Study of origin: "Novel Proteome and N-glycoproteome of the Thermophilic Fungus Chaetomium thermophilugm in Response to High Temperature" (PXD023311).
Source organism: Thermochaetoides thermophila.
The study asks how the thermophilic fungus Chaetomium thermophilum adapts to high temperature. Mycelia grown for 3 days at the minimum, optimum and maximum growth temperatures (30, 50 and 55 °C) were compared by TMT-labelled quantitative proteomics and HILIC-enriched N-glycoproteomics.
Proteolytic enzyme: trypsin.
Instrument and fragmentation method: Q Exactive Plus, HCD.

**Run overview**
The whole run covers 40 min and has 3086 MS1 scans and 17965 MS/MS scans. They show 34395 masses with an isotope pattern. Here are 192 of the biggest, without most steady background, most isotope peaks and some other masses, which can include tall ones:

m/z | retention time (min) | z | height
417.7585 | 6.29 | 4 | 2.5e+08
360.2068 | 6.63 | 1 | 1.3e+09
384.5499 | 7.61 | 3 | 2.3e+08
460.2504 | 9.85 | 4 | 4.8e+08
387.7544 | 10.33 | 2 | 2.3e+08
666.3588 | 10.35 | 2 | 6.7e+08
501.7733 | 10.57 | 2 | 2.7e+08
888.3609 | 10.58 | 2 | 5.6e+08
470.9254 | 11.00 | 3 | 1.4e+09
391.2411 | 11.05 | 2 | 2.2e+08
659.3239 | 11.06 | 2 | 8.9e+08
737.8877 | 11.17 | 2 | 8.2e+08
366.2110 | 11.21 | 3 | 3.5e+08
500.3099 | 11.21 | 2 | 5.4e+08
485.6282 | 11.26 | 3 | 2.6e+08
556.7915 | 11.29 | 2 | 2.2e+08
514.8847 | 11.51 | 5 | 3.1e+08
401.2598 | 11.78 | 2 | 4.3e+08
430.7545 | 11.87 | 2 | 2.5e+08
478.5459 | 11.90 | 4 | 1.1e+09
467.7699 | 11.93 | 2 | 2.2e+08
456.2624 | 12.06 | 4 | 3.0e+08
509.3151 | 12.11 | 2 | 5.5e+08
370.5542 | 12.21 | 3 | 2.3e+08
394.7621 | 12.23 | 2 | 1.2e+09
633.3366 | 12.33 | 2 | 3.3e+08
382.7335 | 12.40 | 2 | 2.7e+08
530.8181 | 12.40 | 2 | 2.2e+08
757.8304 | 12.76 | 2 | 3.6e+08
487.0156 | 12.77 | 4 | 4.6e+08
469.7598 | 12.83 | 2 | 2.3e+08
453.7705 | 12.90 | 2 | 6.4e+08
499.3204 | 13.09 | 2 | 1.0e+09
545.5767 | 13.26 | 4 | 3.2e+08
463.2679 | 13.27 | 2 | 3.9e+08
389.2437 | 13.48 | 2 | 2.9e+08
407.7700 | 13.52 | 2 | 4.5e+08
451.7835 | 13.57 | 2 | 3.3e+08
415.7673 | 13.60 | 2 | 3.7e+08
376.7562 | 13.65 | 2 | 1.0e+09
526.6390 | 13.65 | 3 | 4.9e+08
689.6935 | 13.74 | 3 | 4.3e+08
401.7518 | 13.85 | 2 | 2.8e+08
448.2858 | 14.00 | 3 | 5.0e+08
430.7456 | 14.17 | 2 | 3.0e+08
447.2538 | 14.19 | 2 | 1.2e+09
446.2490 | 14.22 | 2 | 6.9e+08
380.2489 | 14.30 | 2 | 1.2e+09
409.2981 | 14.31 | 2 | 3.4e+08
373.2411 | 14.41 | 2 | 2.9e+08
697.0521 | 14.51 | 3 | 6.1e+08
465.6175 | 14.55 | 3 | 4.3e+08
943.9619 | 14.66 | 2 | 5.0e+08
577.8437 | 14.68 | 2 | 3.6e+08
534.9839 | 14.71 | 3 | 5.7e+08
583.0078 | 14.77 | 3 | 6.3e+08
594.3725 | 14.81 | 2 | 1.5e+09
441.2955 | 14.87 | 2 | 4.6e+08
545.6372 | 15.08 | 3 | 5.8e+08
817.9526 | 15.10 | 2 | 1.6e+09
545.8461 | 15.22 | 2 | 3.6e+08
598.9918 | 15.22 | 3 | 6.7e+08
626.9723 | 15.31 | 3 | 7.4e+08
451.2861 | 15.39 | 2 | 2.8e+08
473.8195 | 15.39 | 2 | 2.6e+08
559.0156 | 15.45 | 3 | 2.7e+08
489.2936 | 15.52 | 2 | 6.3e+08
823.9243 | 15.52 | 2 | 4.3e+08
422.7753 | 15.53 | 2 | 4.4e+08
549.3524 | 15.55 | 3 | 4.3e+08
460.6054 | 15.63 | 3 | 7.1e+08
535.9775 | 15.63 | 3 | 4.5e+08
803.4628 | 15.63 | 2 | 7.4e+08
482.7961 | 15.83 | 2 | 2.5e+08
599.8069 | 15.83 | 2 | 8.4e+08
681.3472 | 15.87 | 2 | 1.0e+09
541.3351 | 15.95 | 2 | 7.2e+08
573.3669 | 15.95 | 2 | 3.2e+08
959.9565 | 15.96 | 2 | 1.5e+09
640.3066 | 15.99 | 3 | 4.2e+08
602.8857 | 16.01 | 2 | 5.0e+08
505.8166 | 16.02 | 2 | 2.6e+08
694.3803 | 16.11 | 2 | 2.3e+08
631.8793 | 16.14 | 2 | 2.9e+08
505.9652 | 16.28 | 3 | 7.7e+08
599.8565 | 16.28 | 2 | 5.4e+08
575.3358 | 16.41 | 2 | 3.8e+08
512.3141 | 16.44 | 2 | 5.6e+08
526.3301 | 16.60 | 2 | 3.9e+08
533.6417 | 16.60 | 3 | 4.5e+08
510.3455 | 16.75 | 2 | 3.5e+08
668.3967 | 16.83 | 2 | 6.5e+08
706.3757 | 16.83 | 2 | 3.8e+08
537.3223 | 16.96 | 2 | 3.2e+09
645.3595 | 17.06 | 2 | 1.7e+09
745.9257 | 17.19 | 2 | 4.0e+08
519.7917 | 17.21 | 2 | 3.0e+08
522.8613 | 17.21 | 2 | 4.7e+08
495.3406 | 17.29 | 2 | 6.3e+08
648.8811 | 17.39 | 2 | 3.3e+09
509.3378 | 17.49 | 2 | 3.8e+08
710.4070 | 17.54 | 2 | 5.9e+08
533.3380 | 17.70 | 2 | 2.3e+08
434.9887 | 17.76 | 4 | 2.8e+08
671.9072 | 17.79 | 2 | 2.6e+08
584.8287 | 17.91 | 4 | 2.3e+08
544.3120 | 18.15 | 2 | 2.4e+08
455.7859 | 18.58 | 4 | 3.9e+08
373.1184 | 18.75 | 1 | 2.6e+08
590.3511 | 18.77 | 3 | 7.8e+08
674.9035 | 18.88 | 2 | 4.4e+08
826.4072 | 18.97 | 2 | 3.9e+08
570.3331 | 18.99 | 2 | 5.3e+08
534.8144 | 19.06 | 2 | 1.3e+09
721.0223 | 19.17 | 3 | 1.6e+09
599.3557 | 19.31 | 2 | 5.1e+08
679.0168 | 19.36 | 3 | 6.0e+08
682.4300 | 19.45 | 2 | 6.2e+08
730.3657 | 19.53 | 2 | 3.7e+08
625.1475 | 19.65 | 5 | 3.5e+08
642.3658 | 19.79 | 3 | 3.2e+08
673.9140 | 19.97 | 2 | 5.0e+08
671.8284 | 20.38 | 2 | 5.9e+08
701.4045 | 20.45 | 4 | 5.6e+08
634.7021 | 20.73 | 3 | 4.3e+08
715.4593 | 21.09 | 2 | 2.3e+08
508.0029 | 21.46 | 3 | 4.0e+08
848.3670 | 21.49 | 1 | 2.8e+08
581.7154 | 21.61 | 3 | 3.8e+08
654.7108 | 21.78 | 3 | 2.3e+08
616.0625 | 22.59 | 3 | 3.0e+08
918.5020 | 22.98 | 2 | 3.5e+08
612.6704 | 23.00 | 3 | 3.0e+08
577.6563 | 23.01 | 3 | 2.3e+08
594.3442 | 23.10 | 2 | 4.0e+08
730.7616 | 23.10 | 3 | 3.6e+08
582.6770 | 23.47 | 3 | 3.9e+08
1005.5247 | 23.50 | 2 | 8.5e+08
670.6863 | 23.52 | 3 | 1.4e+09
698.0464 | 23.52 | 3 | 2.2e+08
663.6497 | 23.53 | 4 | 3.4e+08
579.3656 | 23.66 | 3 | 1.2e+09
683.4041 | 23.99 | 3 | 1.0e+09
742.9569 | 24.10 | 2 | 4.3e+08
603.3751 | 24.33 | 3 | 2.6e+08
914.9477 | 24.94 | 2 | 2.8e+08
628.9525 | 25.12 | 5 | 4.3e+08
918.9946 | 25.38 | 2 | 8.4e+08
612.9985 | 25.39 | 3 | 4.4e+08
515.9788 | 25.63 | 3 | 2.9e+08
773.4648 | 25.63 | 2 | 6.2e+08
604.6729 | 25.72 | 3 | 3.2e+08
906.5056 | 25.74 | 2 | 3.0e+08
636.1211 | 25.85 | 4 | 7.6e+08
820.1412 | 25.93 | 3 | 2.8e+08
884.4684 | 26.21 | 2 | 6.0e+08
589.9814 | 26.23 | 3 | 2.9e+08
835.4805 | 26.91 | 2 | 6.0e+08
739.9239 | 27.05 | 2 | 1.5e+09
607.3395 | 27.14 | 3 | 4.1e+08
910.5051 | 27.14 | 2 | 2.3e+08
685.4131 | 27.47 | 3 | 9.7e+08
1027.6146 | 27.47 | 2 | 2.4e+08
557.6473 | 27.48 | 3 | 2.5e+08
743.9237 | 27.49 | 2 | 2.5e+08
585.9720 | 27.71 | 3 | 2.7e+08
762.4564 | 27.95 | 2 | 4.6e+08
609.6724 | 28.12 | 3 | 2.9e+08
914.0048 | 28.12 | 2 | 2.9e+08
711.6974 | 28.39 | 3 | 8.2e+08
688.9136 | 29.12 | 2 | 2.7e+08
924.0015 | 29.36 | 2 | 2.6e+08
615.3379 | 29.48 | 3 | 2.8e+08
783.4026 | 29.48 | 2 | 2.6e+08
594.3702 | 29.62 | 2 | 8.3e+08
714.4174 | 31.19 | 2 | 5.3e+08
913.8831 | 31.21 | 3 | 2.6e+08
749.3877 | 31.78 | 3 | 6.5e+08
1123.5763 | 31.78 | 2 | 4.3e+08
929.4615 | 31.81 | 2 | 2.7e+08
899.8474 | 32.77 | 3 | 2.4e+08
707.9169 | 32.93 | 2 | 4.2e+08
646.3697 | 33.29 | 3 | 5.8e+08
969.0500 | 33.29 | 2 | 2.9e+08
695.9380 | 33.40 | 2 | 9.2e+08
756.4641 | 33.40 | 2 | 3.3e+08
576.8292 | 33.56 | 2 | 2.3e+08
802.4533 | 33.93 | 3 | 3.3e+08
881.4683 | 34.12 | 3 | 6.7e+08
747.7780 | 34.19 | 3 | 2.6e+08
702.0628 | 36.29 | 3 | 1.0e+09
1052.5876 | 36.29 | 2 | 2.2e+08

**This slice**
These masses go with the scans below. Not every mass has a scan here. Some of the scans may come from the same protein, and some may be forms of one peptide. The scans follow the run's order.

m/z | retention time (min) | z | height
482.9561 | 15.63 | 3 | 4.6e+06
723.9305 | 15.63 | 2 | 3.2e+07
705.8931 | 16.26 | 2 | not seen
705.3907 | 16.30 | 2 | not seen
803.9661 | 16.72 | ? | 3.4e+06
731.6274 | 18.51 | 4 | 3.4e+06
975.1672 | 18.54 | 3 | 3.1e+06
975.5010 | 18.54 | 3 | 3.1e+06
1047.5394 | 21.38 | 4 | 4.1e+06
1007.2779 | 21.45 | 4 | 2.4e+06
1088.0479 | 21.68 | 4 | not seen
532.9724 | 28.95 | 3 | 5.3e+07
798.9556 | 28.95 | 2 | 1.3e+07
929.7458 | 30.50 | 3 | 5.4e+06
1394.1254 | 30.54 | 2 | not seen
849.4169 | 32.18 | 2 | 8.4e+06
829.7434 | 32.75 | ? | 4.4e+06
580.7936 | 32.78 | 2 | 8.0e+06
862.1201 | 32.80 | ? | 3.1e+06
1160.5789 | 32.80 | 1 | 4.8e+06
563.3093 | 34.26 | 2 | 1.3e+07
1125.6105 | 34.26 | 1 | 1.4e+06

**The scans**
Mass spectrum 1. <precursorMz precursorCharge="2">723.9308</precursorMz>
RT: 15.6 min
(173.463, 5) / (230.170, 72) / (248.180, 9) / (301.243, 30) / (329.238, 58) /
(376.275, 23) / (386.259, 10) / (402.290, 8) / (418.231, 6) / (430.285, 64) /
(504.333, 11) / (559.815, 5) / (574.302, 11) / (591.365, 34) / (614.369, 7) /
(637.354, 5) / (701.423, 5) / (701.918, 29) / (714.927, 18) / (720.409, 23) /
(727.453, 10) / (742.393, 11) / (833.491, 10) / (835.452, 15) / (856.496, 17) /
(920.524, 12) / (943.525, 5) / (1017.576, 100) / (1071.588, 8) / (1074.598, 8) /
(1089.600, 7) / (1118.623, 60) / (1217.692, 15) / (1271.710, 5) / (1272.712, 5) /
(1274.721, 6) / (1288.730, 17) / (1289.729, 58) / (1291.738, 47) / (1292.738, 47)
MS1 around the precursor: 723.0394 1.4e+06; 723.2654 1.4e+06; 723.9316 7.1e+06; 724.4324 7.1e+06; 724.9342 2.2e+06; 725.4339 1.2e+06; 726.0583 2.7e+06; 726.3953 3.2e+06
Candidate: (+229.16)-VTPSLESQK(+229.16)
Estimated probability: 99%
Source protein: Defective in cullin neddylation protein (CTHT_0072200, G0SFU8, Chaetomium thermophilum)
Matched peaks:
376.28 → y1
504.33 → y2
591.37 → y3
720.41 → y4
833.49 → y5
920.52 → y6
1017.58 → y7
1118.62 → y8
559.82 → y8^2
329.24 → b1
430.29 → b2
614.37 → b4
727.45 → b5
856.50 → b6
943.53 → b7
1071.59 → b8
301.24 → a1
402.29 → a2
714.93 → precursor-H2O^2
230.17 → tag ion

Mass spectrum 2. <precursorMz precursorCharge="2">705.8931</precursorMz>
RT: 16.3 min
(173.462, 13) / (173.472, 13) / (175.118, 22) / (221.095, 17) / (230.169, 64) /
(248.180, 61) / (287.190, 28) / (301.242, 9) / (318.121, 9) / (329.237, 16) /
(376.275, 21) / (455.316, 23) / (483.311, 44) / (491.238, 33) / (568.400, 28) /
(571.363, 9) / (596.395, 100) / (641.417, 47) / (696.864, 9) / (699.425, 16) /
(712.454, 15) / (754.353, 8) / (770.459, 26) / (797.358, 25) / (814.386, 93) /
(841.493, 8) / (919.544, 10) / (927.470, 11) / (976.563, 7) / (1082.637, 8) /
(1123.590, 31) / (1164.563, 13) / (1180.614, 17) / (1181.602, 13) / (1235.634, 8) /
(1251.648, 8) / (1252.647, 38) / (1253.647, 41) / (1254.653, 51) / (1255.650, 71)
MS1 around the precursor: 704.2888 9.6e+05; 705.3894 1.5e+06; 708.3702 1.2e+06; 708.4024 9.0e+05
Candidate: (+229.16)-GPVIPPEGVC(+57.02)R picked at isotope +1
Estimated probability: 99%
Source protein: Vacuolar protein sorting/targeting protein 10 (CTHT_0009300, G0S0A2, Chaetomium thermophilum)
Matched peaks:
175.12 → y1
491.24 → y4
814.39 → y7
927.47 → y8
1123.59 → y10
287.19 → b1
483.31 → b3
596.40 → b4
919.54 → b7
976.56 → b8
318.12 → y2-NH3
797.36 → y7-NH3
455.32 → a3
568.40 → a4
230.17 → tag ion

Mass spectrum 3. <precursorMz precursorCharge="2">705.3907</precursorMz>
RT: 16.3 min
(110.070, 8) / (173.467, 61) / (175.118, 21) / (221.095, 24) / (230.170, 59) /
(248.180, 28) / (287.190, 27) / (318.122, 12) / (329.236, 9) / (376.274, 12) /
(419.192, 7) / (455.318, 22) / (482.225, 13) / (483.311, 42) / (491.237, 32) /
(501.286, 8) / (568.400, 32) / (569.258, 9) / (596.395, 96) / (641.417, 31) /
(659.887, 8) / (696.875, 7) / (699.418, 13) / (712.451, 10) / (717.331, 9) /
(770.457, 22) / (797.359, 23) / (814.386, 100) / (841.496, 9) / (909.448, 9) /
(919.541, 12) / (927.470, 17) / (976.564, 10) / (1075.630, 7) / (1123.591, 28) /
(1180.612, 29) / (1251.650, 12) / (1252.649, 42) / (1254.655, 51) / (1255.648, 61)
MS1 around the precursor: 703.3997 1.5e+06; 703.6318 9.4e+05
Candidate: (+229.16)-GPVIPPEGVC(+57.02)R
Estimated probability: 99%
Source protein: Vacuolar protein sorting/targeting protein 10 (CTHT_0009300, G0S0A2, Chaetomium thermophilum)
Matched peaks:
175.12 → y1
491.24 → y4
717.33 → y6
814.39 → y7
927.47 → y8
1123.59 → y10
287.19 → b1
483.31 → b3
596.40 → b4
919.54 → b7
976.56 → b8
1075.63 → b9
318.12 → y2-NH3
797.36 → y7-NH3
455.32 → a3
568.40 → a4
696.88 → precursor-NH3^2
230.17 → tag ion

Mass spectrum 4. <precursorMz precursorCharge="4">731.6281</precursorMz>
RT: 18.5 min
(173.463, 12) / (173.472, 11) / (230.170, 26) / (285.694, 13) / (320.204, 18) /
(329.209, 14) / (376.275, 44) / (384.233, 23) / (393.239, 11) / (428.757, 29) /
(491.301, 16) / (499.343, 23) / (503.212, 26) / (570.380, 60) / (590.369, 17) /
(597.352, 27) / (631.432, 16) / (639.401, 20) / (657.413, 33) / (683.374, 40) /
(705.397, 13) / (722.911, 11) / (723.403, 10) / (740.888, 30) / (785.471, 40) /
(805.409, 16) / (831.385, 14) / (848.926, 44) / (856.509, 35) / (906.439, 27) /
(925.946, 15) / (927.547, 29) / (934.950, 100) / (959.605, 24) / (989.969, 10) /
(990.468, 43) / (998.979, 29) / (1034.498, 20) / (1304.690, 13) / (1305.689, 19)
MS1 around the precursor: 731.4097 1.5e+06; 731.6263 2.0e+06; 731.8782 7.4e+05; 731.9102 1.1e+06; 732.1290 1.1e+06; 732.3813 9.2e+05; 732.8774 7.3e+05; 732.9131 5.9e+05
Candidate: (+229.16)-LVGASQAAQGDSEDGDK(+229.16)MDVDK(+229.16)
Estimated probability: 99%
Source protein: Replication factor C subunit 2 (CTHT_0009490, G0S0C1, Chaetomium thermophilum)
Matched peaks:
376.28 → y1
491.30 → y2
590.37 → y3
705.40 → y4
597.35 → y6^2
683.37 → y8^2
740.89 → y9^2
805.41 → y10^2
848.93 → y11^2
906.44 → y12^2
934.95 → y13^2
998.98 → y14^2
1034.50 → y15^2
499.34 → b3
570.38 → b4
657.41 → b5
785.47 → b6
856.51 → b7
927.55 → b8
925.95 → y13-H2O^2
989.97 → y14-H2O^2
990.47 → y14-NH3^2
639.40 → b5-H2O
230.17 → tag ion

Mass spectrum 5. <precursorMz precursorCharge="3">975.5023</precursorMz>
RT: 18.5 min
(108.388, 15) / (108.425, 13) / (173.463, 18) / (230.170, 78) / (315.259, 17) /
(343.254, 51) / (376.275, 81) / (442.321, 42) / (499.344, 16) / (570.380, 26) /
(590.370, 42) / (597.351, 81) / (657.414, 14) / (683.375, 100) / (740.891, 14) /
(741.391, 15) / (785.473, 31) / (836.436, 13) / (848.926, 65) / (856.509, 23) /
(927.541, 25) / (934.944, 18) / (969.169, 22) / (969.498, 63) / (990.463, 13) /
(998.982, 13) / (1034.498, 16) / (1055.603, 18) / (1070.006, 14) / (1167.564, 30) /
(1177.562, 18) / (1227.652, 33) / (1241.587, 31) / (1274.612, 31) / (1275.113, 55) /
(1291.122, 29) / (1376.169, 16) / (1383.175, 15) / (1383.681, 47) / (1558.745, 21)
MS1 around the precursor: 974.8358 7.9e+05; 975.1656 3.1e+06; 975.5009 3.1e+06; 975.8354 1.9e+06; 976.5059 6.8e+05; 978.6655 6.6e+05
Candidate: (+229.16)-LVGASQAAQGDSEDGDK(+229.16)MDVDK(+229.16) picked at isotope +1
Estimated probability: 99%
Source protein: Replication factor C subunit 2 (CTHT_0009490, G0S0C1, Chaetomium thermophilum)
Matched peaks:
376.28 → y1
590.37 → y3
836.44 → y5
597.35 → y6^2
683.38 → y8^2
740.89 → y9^2
848.93 → y11^2
934.94 → y13^2
998.98 → y14^2
1034.50 → y15^2
1070.01 → y16^2
1177.56 → y18^2
1241.59 → y20^2
1291.12 → y21^2
343.25 → b1
442.32 → b2
499.34 → b3
570.38 → b4
657.41 → b5
785.47 → b6
856.51 → b7
927.54 → b8
1055.60 → b9
1227.65 → b11
1558.75 → b14
1167.56 → b19^2
1274.61 → b21^2
990.46 → y14-NH3^2
315.26 → a1
969.17 → precursor-H2O^3
969.50 → precursor-NH3^3
230.17 → tag ion
741.39 → y9^2 isotope
1275.11 → b21^2 isotope

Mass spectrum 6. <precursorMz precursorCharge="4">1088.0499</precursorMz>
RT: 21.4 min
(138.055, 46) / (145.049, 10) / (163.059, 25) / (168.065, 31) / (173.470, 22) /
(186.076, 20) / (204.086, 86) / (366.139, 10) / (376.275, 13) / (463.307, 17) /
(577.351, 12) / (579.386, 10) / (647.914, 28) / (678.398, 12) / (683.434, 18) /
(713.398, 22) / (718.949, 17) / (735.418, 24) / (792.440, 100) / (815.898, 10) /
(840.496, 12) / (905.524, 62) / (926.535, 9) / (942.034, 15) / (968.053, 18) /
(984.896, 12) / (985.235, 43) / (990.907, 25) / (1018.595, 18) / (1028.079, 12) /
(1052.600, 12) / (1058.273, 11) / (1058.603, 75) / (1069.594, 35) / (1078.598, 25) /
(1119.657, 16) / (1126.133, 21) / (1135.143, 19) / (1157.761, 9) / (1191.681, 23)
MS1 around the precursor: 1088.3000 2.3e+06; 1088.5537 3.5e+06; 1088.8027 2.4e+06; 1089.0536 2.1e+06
Candidate: (+229.16)-K(+229.16)LSGVTIHAAN(+1378.48)ETATILGGTNSK(+229.16)
Estimated probability: 90%
Source protein: Putative FAD binding protein (CTHT_0046740, G0S9Q6, Chaetomium thermophilum)
Matched peaks:
376.28 → y1
463.31 → y2
577.35 → y3
678.40 → y4
735.42 → y5
792.44 → y6
905.52 → y7
1119.66 → y9
1157.76 → b7
579.39 → b7^2
647.91 → b8^2
683.43 → b9^2
718.95 → b10^2
840.50 → b12^2
926.54 → b14^2
968.05 → b15-H2O^2
138.06 → HexNAc fragment
168.07 → HexNAc-2H2O
186.08 → HexNAc-H2O
204.09 → HexNAc
366.14 → HexHexNAc
990.91 → Y0^3
1058.60 → Y1^3

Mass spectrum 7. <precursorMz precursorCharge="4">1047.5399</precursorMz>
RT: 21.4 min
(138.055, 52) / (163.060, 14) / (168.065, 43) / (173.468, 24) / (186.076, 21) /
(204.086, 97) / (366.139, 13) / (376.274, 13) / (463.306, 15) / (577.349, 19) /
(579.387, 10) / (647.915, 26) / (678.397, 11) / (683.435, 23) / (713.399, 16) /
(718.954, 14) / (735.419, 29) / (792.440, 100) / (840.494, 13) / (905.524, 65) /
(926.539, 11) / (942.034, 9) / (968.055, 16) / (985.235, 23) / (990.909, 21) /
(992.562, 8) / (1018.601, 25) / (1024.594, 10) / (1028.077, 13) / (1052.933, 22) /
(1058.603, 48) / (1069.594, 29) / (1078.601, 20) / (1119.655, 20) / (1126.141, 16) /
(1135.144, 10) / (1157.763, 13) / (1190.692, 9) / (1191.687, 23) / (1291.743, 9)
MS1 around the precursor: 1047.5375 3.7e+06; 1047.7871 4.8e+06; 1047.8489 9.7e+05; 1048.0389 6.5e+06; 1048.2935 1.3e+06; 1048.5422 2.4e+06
Candidate: (+229.16)-K(+229.16)LSGVTIHAAN(+1216.42)ETATILGGTNSK(+229.16)
Estimated probability: 90%
Source protein: Putative FAD binding protein (CTHT_0046740, G0S9Q6, Chaetomium thermophilum)
Matched peaks:
376.27 → y1
463.31 → y2
577.35 → y3
678.40 → y4
735.42 → y5
792.44 → y6
905.52 → y7
1018.60 → y8
1119.66 → y9
1190.69 → y10
1291.74 → y11
1157.76 → b7
579.39 → b7^2
647.92 → b8^2
683.44 → b9^2
718.95 → b10^2
840.49 → b12^2
926.54 → b14^2
968.06 → b15-H2O^2
1024.59 → b16-H2O^2
138.06 → HexNAc fragment
168.07 → HexNAc-2H2O
186.08 → HexNAc-H2O
204.09 → HexNAc
366.14 → HexHexNAc
990.91 → Y0^3
1058.60 → Y1^3

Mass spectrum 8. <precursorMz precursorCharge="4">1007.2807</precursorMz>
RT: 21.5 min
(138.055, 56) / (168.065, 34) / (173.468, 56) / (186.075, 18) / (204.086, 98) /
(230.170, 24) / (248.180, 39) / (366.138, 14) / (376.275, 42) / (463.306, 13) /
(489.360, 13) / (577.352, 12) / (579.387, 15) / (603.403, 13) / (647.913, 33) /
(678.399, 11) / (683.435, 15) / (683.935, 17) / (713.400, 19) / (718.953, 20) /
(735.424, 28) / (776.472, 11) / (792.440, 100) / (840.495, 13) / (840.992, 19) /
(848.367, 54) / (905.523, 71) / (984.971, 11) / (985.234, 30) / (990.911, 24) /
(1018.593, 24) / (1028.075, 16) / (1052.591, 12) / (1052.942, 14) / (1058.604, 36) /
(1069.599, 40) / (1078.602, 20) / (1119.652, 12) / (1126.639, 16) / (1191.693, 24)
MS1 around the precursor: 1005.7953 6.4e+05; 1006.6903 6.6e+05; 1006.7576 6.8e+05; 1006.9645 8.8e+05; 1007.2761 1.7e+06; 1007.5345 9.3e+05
Candidate: (+229.16)-K(+229.16)LSGVTIHAAN(+1054.37)ETATILGGTNSK(+229.16) picked at isotope +1
Estimated probability: 90%
Source protein: Putative FAD binding protein (CTHT_0046740, G0S9Q6, Chaetomium thermophilum)
Matched peaks:
376.28 → y1
463.31 → y2
577.35 → y3
678.40 → y4
735.42 → y5
792.44 → y6
905.52 → y7
1018.59 → y8
1119.65 → y9
579.39 → b7^2
647.91 → b8^2
683.44 → b9^2
718.95 → b10^2
840.50 → b12^2
138.06 → HexNAc fragment
168.07 → HexNAc-2H2O
186.08 → HexNAc-H2O
204.09 → HexNAc
366.14 → HexHexNAc
990.91 → Y0^3
1058.60 → Y1^3
230.17 → tag ion
683.94 → b9^2 isotope
840.99 → b12^2 isotope

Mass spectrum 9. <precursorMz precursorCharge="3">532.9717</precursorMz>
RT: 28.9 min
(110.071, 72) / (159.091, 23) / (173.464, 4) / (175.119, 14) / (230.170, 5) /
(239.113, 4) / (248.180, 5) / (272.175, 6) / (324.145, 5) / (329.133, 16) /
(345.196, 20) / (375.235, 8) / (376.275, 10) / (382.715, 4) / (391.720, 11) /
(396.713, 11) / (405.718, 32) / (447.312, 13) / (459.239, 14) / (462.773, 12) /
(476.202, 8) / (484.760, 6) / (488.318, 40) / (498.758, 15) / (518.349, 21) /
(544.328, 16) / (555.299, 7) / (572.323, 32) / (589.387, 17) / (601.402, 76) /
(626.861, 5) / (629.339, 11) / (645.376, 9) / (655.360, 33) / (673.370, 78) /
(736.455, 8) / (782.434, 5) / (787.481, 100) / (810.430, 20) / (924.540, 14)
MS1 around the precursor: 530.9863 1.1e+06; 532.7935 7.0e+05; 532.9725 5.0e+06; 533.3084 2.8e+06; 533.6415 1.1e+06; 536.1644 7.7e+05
Candidate: (+229.16)-N(+0.98)GGITHWILTVR
Estimated probability: 99%
Source protein: N-acetyltransferase-like protein (CTHT_0036120, G0S7A1, Chaetomium thermophilum)
Matched peaks:
175.12 → y1
375.24 → y3
488.32 → y4
601.40 → y5
787.48 → y6
924.54 → y7
462.77 → y7^2
626.86 → y11^2
345.20 → b1
459.24 → b3
572.32 → b4
673.37 → b5
810.43 → b6
405.72 → b6^2
498.76 → b7^2
555.30 → b8^2
655.36 → b5-H2O
396.71 → b6-H2O^2
544.33 → a4
645.38 → a5
782.43 → a6
239.11 → TH internal
324.15 → HW internal
110.07 → immonium H
159.09 → immonium W
230.17 → tag ion

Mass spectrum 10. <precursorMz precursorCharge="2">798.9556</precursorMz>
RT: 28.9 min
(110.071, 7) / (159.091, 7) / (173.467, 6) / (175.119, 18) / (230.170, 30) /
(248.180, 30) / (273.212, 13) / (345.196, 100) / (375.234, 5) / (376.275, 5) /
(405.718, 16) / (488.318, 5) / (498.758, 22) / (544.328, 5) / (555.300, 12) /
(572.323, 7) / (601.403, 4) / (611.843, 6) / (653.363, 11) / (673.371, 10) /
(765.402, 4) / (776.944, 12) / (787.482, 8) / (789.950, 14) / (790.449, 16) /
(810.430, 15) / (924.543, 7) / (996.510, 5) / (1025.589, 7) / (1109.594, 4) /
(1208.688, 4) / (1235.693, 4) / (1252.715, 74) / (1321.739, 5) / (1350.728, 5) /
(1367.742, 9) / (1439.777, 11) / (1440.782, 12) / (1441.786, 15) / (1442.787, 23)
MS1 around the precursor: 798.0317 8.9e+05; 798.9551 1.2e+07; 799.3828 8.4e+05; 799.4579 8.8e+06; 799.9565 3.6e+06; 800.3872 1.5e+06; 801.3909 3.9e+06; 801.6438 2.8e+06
The same neutral mass as scan 9, at another charge and at about the same time. Recurring here: scan 9's b7^2, b8^2, y1, y3, y4, y5, y6 and y7.
Candidate: (+229.16)-N(+0.98)GGITHWILTVR
Estimated probability: 99%
Source protein: N-acetyltransferase-like protein (CTHT_0036120, G0S7A1, Chaetomium thermophilum)
Matched peaks:
175.12 → y1
375.23 → y3
488.32 → y4
601.40 → y5
787.48 → y6
924.54 → y7
1025.59 → y8
1252.72 → y11
345.20 → b1
572.32 → b4
673.37 → b5
810.43 → b6
405.72 → b6^2
996.51 → b7
498.76 → b7^2
1109.59 → b8
555.30 → b8^2
611.84 → b9^2
1235.69 → y11-NH3
653.36 → b10-H2O^2
544.33 → a4
789.95 → precursor-H2O^2
790.45 → precursor-NH3^2
110.07 → immonium H
159.09 → immonium W
230.17 → tag ion

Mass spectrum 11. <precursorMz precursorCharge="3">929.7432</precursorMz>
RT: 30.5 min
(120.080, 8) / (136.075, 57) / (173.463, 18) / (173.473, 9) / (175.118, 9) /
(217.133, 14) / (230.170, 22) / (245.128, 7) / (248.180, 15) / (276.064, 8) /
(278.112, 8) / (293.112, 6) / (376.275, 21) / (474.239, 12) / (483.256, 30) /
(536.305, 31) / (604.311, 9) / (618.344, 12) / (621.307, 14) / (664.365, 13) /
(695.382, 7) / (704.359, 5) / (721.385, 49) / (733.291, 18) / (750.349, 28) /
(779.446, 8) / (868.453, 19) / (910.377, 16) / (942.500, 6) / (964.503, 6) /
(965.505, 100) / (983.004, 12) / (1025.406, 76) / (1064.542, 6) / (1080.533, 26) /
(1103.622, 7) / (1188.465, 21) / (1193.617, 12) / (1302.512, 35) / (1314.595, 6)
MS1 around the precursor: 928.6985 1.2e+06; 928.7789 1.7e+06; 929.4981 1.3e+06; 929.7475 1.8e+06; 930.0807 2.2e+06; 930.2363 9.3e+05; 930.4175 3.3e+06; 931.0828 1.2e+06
Candidate: (+229.16)-EDFEC(+57.02)DYNYELDPFGQC(+57.02)K(+229.16)
Estimated probability: 99%
Source protein: Vacuolar protein sorting/targeting protein 10 (CTHT_0009300, G0S0A2, Chaetomium thermophilum)
Matched peaks:
376.28 → y1
536.31 → y2
664.37 → y3
721.39 → y4
868.45 → y5
965.51 → y6
483.26 → y6^2
1080.53 → y7
1193.62 → y8
474.24 → b2
621.31 → b3
750.35 → b4
910.38 → b5
1025.41 → b6
1188.47 → b7
1302.51 → b8
704.36 → y4-NH3
217.13 → PF-CO internal
245.13 → PF internal
276.06 → C(+57.02)D internal
278.11 → YN internal
293.11 → YE internal
120.08 → immonium F
136.08 → immonium Y
230.17 → tag ion

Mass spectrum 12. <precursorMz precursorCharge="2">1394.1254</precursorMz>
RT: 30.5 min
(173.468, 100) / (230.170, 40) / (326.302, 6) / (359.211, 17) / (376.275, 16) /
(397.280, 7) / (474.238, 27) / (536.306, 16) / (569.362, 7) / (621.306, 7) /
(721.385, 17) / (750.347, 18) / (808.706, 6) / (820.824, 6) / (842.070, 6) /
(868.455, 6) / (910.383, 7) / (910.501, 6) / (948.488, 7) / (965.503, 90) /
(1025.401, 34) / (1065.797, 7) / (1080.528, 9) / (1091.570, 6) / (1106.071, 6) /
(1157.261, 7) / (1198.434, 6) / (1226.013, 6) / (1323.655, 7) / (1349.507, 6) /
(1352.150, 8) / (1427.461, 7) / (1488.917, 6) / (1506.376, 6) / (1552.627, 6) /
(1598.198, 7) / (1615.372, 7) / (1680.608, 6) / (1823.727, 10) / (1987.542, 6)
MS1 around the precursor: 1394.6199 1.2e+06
The same neutral mass as scan 11, in a different charge state and at about the same time. Shared peaks include that scan's b5, b6, y1, y2, y4, y5, y6 and y7.
Candidate: (+229.16)-EDFEC(+57.02)DYNYELDPFGQC(+57.02)K(+229.16)
Estimated probability: 90%
Source protein: Vacuolar protein sorting/targeting protein 10 (CTHT_0009300, G0S0A2, Chaetomium thermophilum)
Matched peaks:
376.28 → y1
536.31 → y2
721.39 → y4
868.46 → y5
965.50 → y6
1080.53 → y7
359.21 → b1
474.24 → b2
621.31 → b3
750.35 → b4
910.38 → b5
1025.40 → b6
948.49 → y6-NH3
230.17 → tag ion

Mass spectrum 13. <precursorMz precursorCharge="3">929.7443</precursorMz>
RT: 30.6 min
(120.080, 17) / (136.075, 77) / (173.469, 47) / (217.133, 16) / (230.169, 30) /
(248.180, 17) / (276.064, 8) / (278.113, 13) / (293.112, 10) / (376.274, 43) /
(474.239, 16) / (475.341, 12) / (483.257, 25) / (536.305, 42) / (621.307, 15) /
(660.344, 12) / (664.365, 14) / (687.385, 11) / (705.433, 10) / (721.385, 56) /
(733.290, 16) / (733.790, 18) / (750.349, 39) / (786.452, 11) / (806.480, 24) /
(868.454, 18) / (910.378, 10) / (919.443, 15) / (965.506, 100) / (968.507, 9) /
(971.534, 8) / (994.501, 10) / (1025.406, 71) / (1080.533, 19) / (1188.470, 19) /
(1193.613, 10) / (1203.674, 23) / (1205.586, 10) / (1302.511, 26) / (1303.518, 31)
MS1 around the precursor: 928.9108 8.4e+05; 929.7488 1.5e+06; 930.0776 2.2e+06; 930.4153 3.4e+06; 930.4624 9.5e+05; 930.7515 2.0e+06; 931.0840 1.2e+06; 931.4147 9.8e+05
The same precursor as scan 11 and at about the same time. Recurring here: that scan's y2, y3, y4, y5, y6, y6^2, y7 and y8.
Candidate: (+229.16)-EDFEC(+57.02)DYNYELDPFGQC(+57.02)K(+229.16)
Estimated probability: 99%
Source protein: Vacuolar protein sorting/targeting protein 10 (CTHT_0009300, G0S0A2, Chaetomium thermophilum)
Matched peaks:
376.27 → y1
536.31 → y2
664.37 → y3
721.39 → y4
868.45 → y5
965.51 → y6
483.26 → y6^2
1080.53 → y7
1193.61 → y8
474.24 → b2
621.31 → b3
750.35 → b4
910.38 → b5
1025.41 → b6
1188.47 → b7
1302.51 → b8
276.06 → C(+57.02)D internal
278.11 → YN internal
293.11 → YE internal
120.08 → immonium F
136.08 → immonium Y
230.17 → tag ion
1303.52 → b8 isotope

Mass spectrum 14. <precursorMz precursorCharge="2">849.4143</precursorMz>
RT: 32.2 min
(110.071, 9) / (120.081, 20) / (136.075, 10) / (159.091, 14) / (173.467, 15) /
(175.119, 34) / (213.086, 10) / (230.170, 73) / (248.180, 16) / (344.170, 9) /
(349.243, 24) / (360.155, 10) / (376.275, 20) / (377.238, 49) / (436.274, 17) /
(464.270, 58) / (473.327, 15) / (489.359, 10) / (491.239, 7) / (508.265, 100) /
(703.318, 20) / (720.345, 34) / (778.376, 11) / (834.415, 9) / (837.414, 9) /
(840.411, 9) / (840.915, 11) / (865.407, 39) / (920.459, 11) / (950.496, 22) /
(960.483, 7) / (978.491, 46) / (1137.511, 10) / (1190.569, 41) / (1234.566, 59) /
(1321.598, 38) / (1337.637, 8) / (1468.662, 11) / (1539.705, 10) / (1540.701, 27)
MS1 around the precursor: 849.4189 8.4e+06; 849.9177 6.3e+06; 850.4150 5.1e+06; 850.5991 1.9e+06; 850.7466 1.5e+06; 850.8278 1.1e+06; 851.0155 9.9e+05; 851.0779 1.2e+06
Candidate: (+229.16)-FSPGC(+57.02)SIPDFWR
Estimated probability: 99%
Source protein: Putative FAD binding protein (CTHT_0046740, G0S9Q6, Chaetomium thermophilum)
Matched peaks:
175.12 → y1
508.27 → y3
720.35 → y5
920.46 → y7
1137.51 → y9
1234.57 → y10
1321.60 → y11
377.24 → b1
464.27 → b2
778.38 → b5
865.41 → b6
978.49 → b7
1190.57 → b9
1337.64 → b10
344.17 → y2-NH3
491.24 → y3-NH3
703.32 → y5-NH3
960.48 → b7-H2O
349.24 → a1
436.27 → a2
837.41 → a6
950.50 → a7
840.41 → precursor-H2O^2
213.09 → PD internal
360.16 → PDF internal
120.08 → immonium F
159.09 → immonium W
230.17 → tag ion
840.92 → precursor-H2O^2 isotope

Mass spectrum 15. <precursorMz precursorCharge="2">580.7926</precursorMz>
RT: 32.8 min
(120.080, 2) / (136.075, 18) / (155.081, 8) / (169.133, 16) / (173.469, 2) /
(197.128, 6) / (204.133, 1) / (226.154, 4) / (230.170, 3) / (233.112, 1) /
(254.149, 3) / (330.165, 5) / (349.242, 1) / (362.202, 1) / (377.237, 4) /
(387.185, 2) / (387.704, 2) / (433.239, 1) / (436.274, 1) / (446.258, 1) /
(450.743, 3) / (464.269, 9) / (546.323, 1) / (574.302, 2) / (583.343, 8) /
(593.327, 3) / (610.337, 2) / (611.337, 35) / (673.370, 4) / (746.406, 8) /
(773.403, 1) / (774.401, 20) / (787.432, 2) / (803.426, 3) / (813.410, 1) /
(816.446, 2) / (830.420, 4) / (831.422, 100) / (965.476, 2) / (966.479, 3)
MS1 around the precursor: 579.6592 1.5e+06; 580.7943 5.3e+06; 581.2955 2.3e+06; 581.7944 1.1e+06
Candidate: (+229.16)-FSFYGPVN(+0.98)
Estimated probability: 99%
Source protein: Putative FAD binding protein (CTHT_0046740, G0S9Q6, Chaetomium thermophilum)
Matched peaks:
233.11 → y2
330.17 → y3
387.19 → y4
377.24 → b1
464.27 → b2
611.34 → b3
774.40 → b4
831.42 → b5
446.26 → b2-H2O
593.33 → b3-H2O
813.41 → b5-H2O
349.24 → a1
436.27 → a2
583.34 → a3
746.41 → a4
803.43 → a5
155.08 → GP internal
169.13 → PV-CO internal
197.13 → PV internal
254.15 → GPV internal
120.08 → immonium F
136.08 → immonium Y
230.17 → tag ion

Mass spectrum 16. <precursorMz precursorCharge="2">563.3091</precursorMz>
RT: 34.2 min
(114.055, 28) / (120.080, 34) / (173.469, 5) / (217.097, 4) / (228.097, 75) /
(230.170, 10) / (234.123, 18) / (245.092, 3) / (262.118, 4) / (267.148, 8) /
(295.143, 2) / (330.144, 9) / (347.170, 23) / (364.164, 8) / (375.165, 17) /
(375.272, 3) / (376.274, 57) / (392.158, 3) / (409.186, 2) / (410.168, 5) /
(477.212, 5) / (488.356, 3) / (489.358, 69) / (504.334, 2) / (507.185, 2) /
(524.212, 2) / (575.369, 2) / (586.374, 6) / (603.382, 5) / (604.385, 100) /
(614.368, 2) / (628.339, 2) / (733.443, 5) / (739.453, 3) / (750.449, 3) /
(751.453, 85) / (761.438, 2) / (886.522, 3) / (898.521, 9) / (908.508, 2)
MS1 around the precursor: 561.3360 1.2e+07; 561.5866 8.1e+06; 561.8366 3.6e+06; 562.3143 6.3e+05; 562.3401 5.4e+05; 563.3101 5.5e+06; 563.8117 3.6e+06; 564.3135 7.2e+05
Candidate: (+42.01)-ANFFDLK(+229.16)
Estimated probability: 99%
Source protein: Replication factor C subunit 2 (CTHT_0009490, G0S0C1, Chaetomium thermophilum)
Matched peaks:
376.27 → y1
489.36 → y2
604.39 → y3
751.45 → y4
898.52 → y5
114.06 → b1
228.10 → b2
375.17 → b3
586.37 → y3-H2O
733.44 → y4-H2O
347.17 → a3
234.12 → NF-CO internal
262.12 → NF internal
267.15 → FF-CO internal
295.14 → FF internal
409.19 → NFF internal
410.17 → FFD internal
524.21 → NFFD internal
120.08 → immonium F
230.17 → tag ion

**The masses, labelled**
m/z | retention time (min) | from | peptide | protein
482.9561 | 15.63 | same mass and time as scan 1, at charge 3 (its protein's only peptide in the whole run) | (+229.16)-VTPSLESQK(+229.16) | Defective in cullin neddylation protein (G0SFU8) (rests on one peptide)
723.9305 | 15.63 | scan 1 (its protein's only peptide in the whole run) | (+229.16)-VTPSLESQK(+229.16) | Defective in cullin neddylation protein (G0SFU8) (rests on one peptide)
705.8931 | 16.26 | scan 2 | (+229.16)-GPVIPPEGVC(+57.02)R picked at isotope +1 | Vacuolar protein sorting/targeting protein 10 (G0S0A2)
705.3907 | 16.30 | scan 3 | (+229.16)-GPVIPPEGVC(+57.02)R | Vacuolar protein sorting/targeting protein 10 (G0S0A2)
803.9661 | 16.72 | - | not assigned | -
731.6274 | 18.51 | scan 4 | (+229.16)-LVGASQAAQGDSEDGDK(+229.16)MDVDK(+229.16) | Replication factor C subunit 2 (G0S0C1)
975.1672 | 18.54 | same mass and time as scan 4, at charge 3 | (+229.16)-LVGASQAAQGDSEDGDK(+229.16)MDVDK(+229.16) | Replication factor C subunit 2 (G0S0C1)
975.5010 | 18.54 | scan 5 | (+229.16)-LVGASQAAQGDSEDGDK(+229.16)MDVDK(+229.16) picked at isotope +1 | Replication factor C subunit 2 (G0S0C1)
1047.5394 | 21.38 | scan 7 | (+229.16)-K(+229.16)LSGVTIHAAN(+1216.42)ETATILGGTNSK(+229.16) | Putative FAD binding protein (G0S9Q6)
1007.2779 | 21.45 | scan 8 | (+229.16)-K(+229.16)LSGVTIHAAN(+1054.37)ETATILGGTNSK(+229.16) picked at isotope +1 | Putative FAD binding protein (G0S9Q6)
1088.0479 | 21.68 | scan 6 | (+229.16)-K(+229.16)LSGVTIHAAN(+1378.48)ETATILGGTNSK(+229.16) | Putative FAD binding protein (G0S9Q6)
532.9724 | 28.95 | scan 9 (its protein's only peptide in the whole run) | (+229.16)-N(+0.98)GGITHWILTVR | N-acetyltransferase-like protein (G0S7A1) (rests on one peptide)
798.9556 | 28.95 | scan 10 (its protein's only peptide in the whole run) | (+229.16)-N(+0.98)GGITHWILTVR | N-acetyltransferase-like protein (G0S7A1) (rests on one peptide)
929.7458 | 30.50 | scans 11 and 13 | (+229.16)-EDFEC(+57.02)DYNYELDPFGQC(+57.02)K(+229.16) | Vacuolar protein sorting/targeting protein 10 (G0S0A2)
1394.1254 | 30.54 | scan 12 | (+229.16)-EDFEC(+57.02)DYNYELDPFGQC(+57.02)K(+229.16) | Vacuolar protein sorting/targeting protein 10 (G0S0A2)
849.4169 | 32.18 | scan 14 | (+229.16)-FSPGC(+57.02)SIPDFWR | Putative FAD binding protein (G0S9Q6)
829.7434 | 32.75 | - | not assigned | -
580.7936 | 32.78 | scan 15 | (+229.16)-FSFYGPVN(+0.98) | Putative FAD binding protein (G0S9Q6)
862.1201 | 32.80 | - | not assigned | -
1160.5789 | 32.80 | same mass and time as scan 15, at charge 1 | (+229.16)-FSFYGPVN(+0.98) | Putative FAD binding protein (G0S9Q6)
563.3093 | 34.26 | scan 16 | (+42.01)-ANFFDLK(+229.16) | Replication factor C subunit 2 (G0S0C1)
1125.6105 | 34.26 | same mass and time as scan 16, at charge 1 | (+42.01)-ANFFDLK(+229.16) | Replication factor C subunit 2 (G0S0C1)

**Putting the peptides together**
- Scans 2, 3, 11, 12 and 13: 2 peptides of Vacuolar protein sorting/targeting protein 10 (CTHT_0009300, G0S0A2, Chaetomium thermophilum). These scans cover residues 635-645 and 1299-1316 of its 1528 residues.
- Scans 4, 5 and 16: 2 peptides of Replication factor C subunit 2 (CTHT_0009490, G0S0C1, Chaetomium thermophilum). These scans cover residues 2-8 and 250-271 of its 384 residues.
- Scans 6, 7, 8, 14 and 15: 3 peptides of Putative FAD binding protein (CTHT_0046740, G0S9Q6, Chaetomium thermophilum). These scans cover residues 42-53, 139-161 and 507-514 of its 514 residues.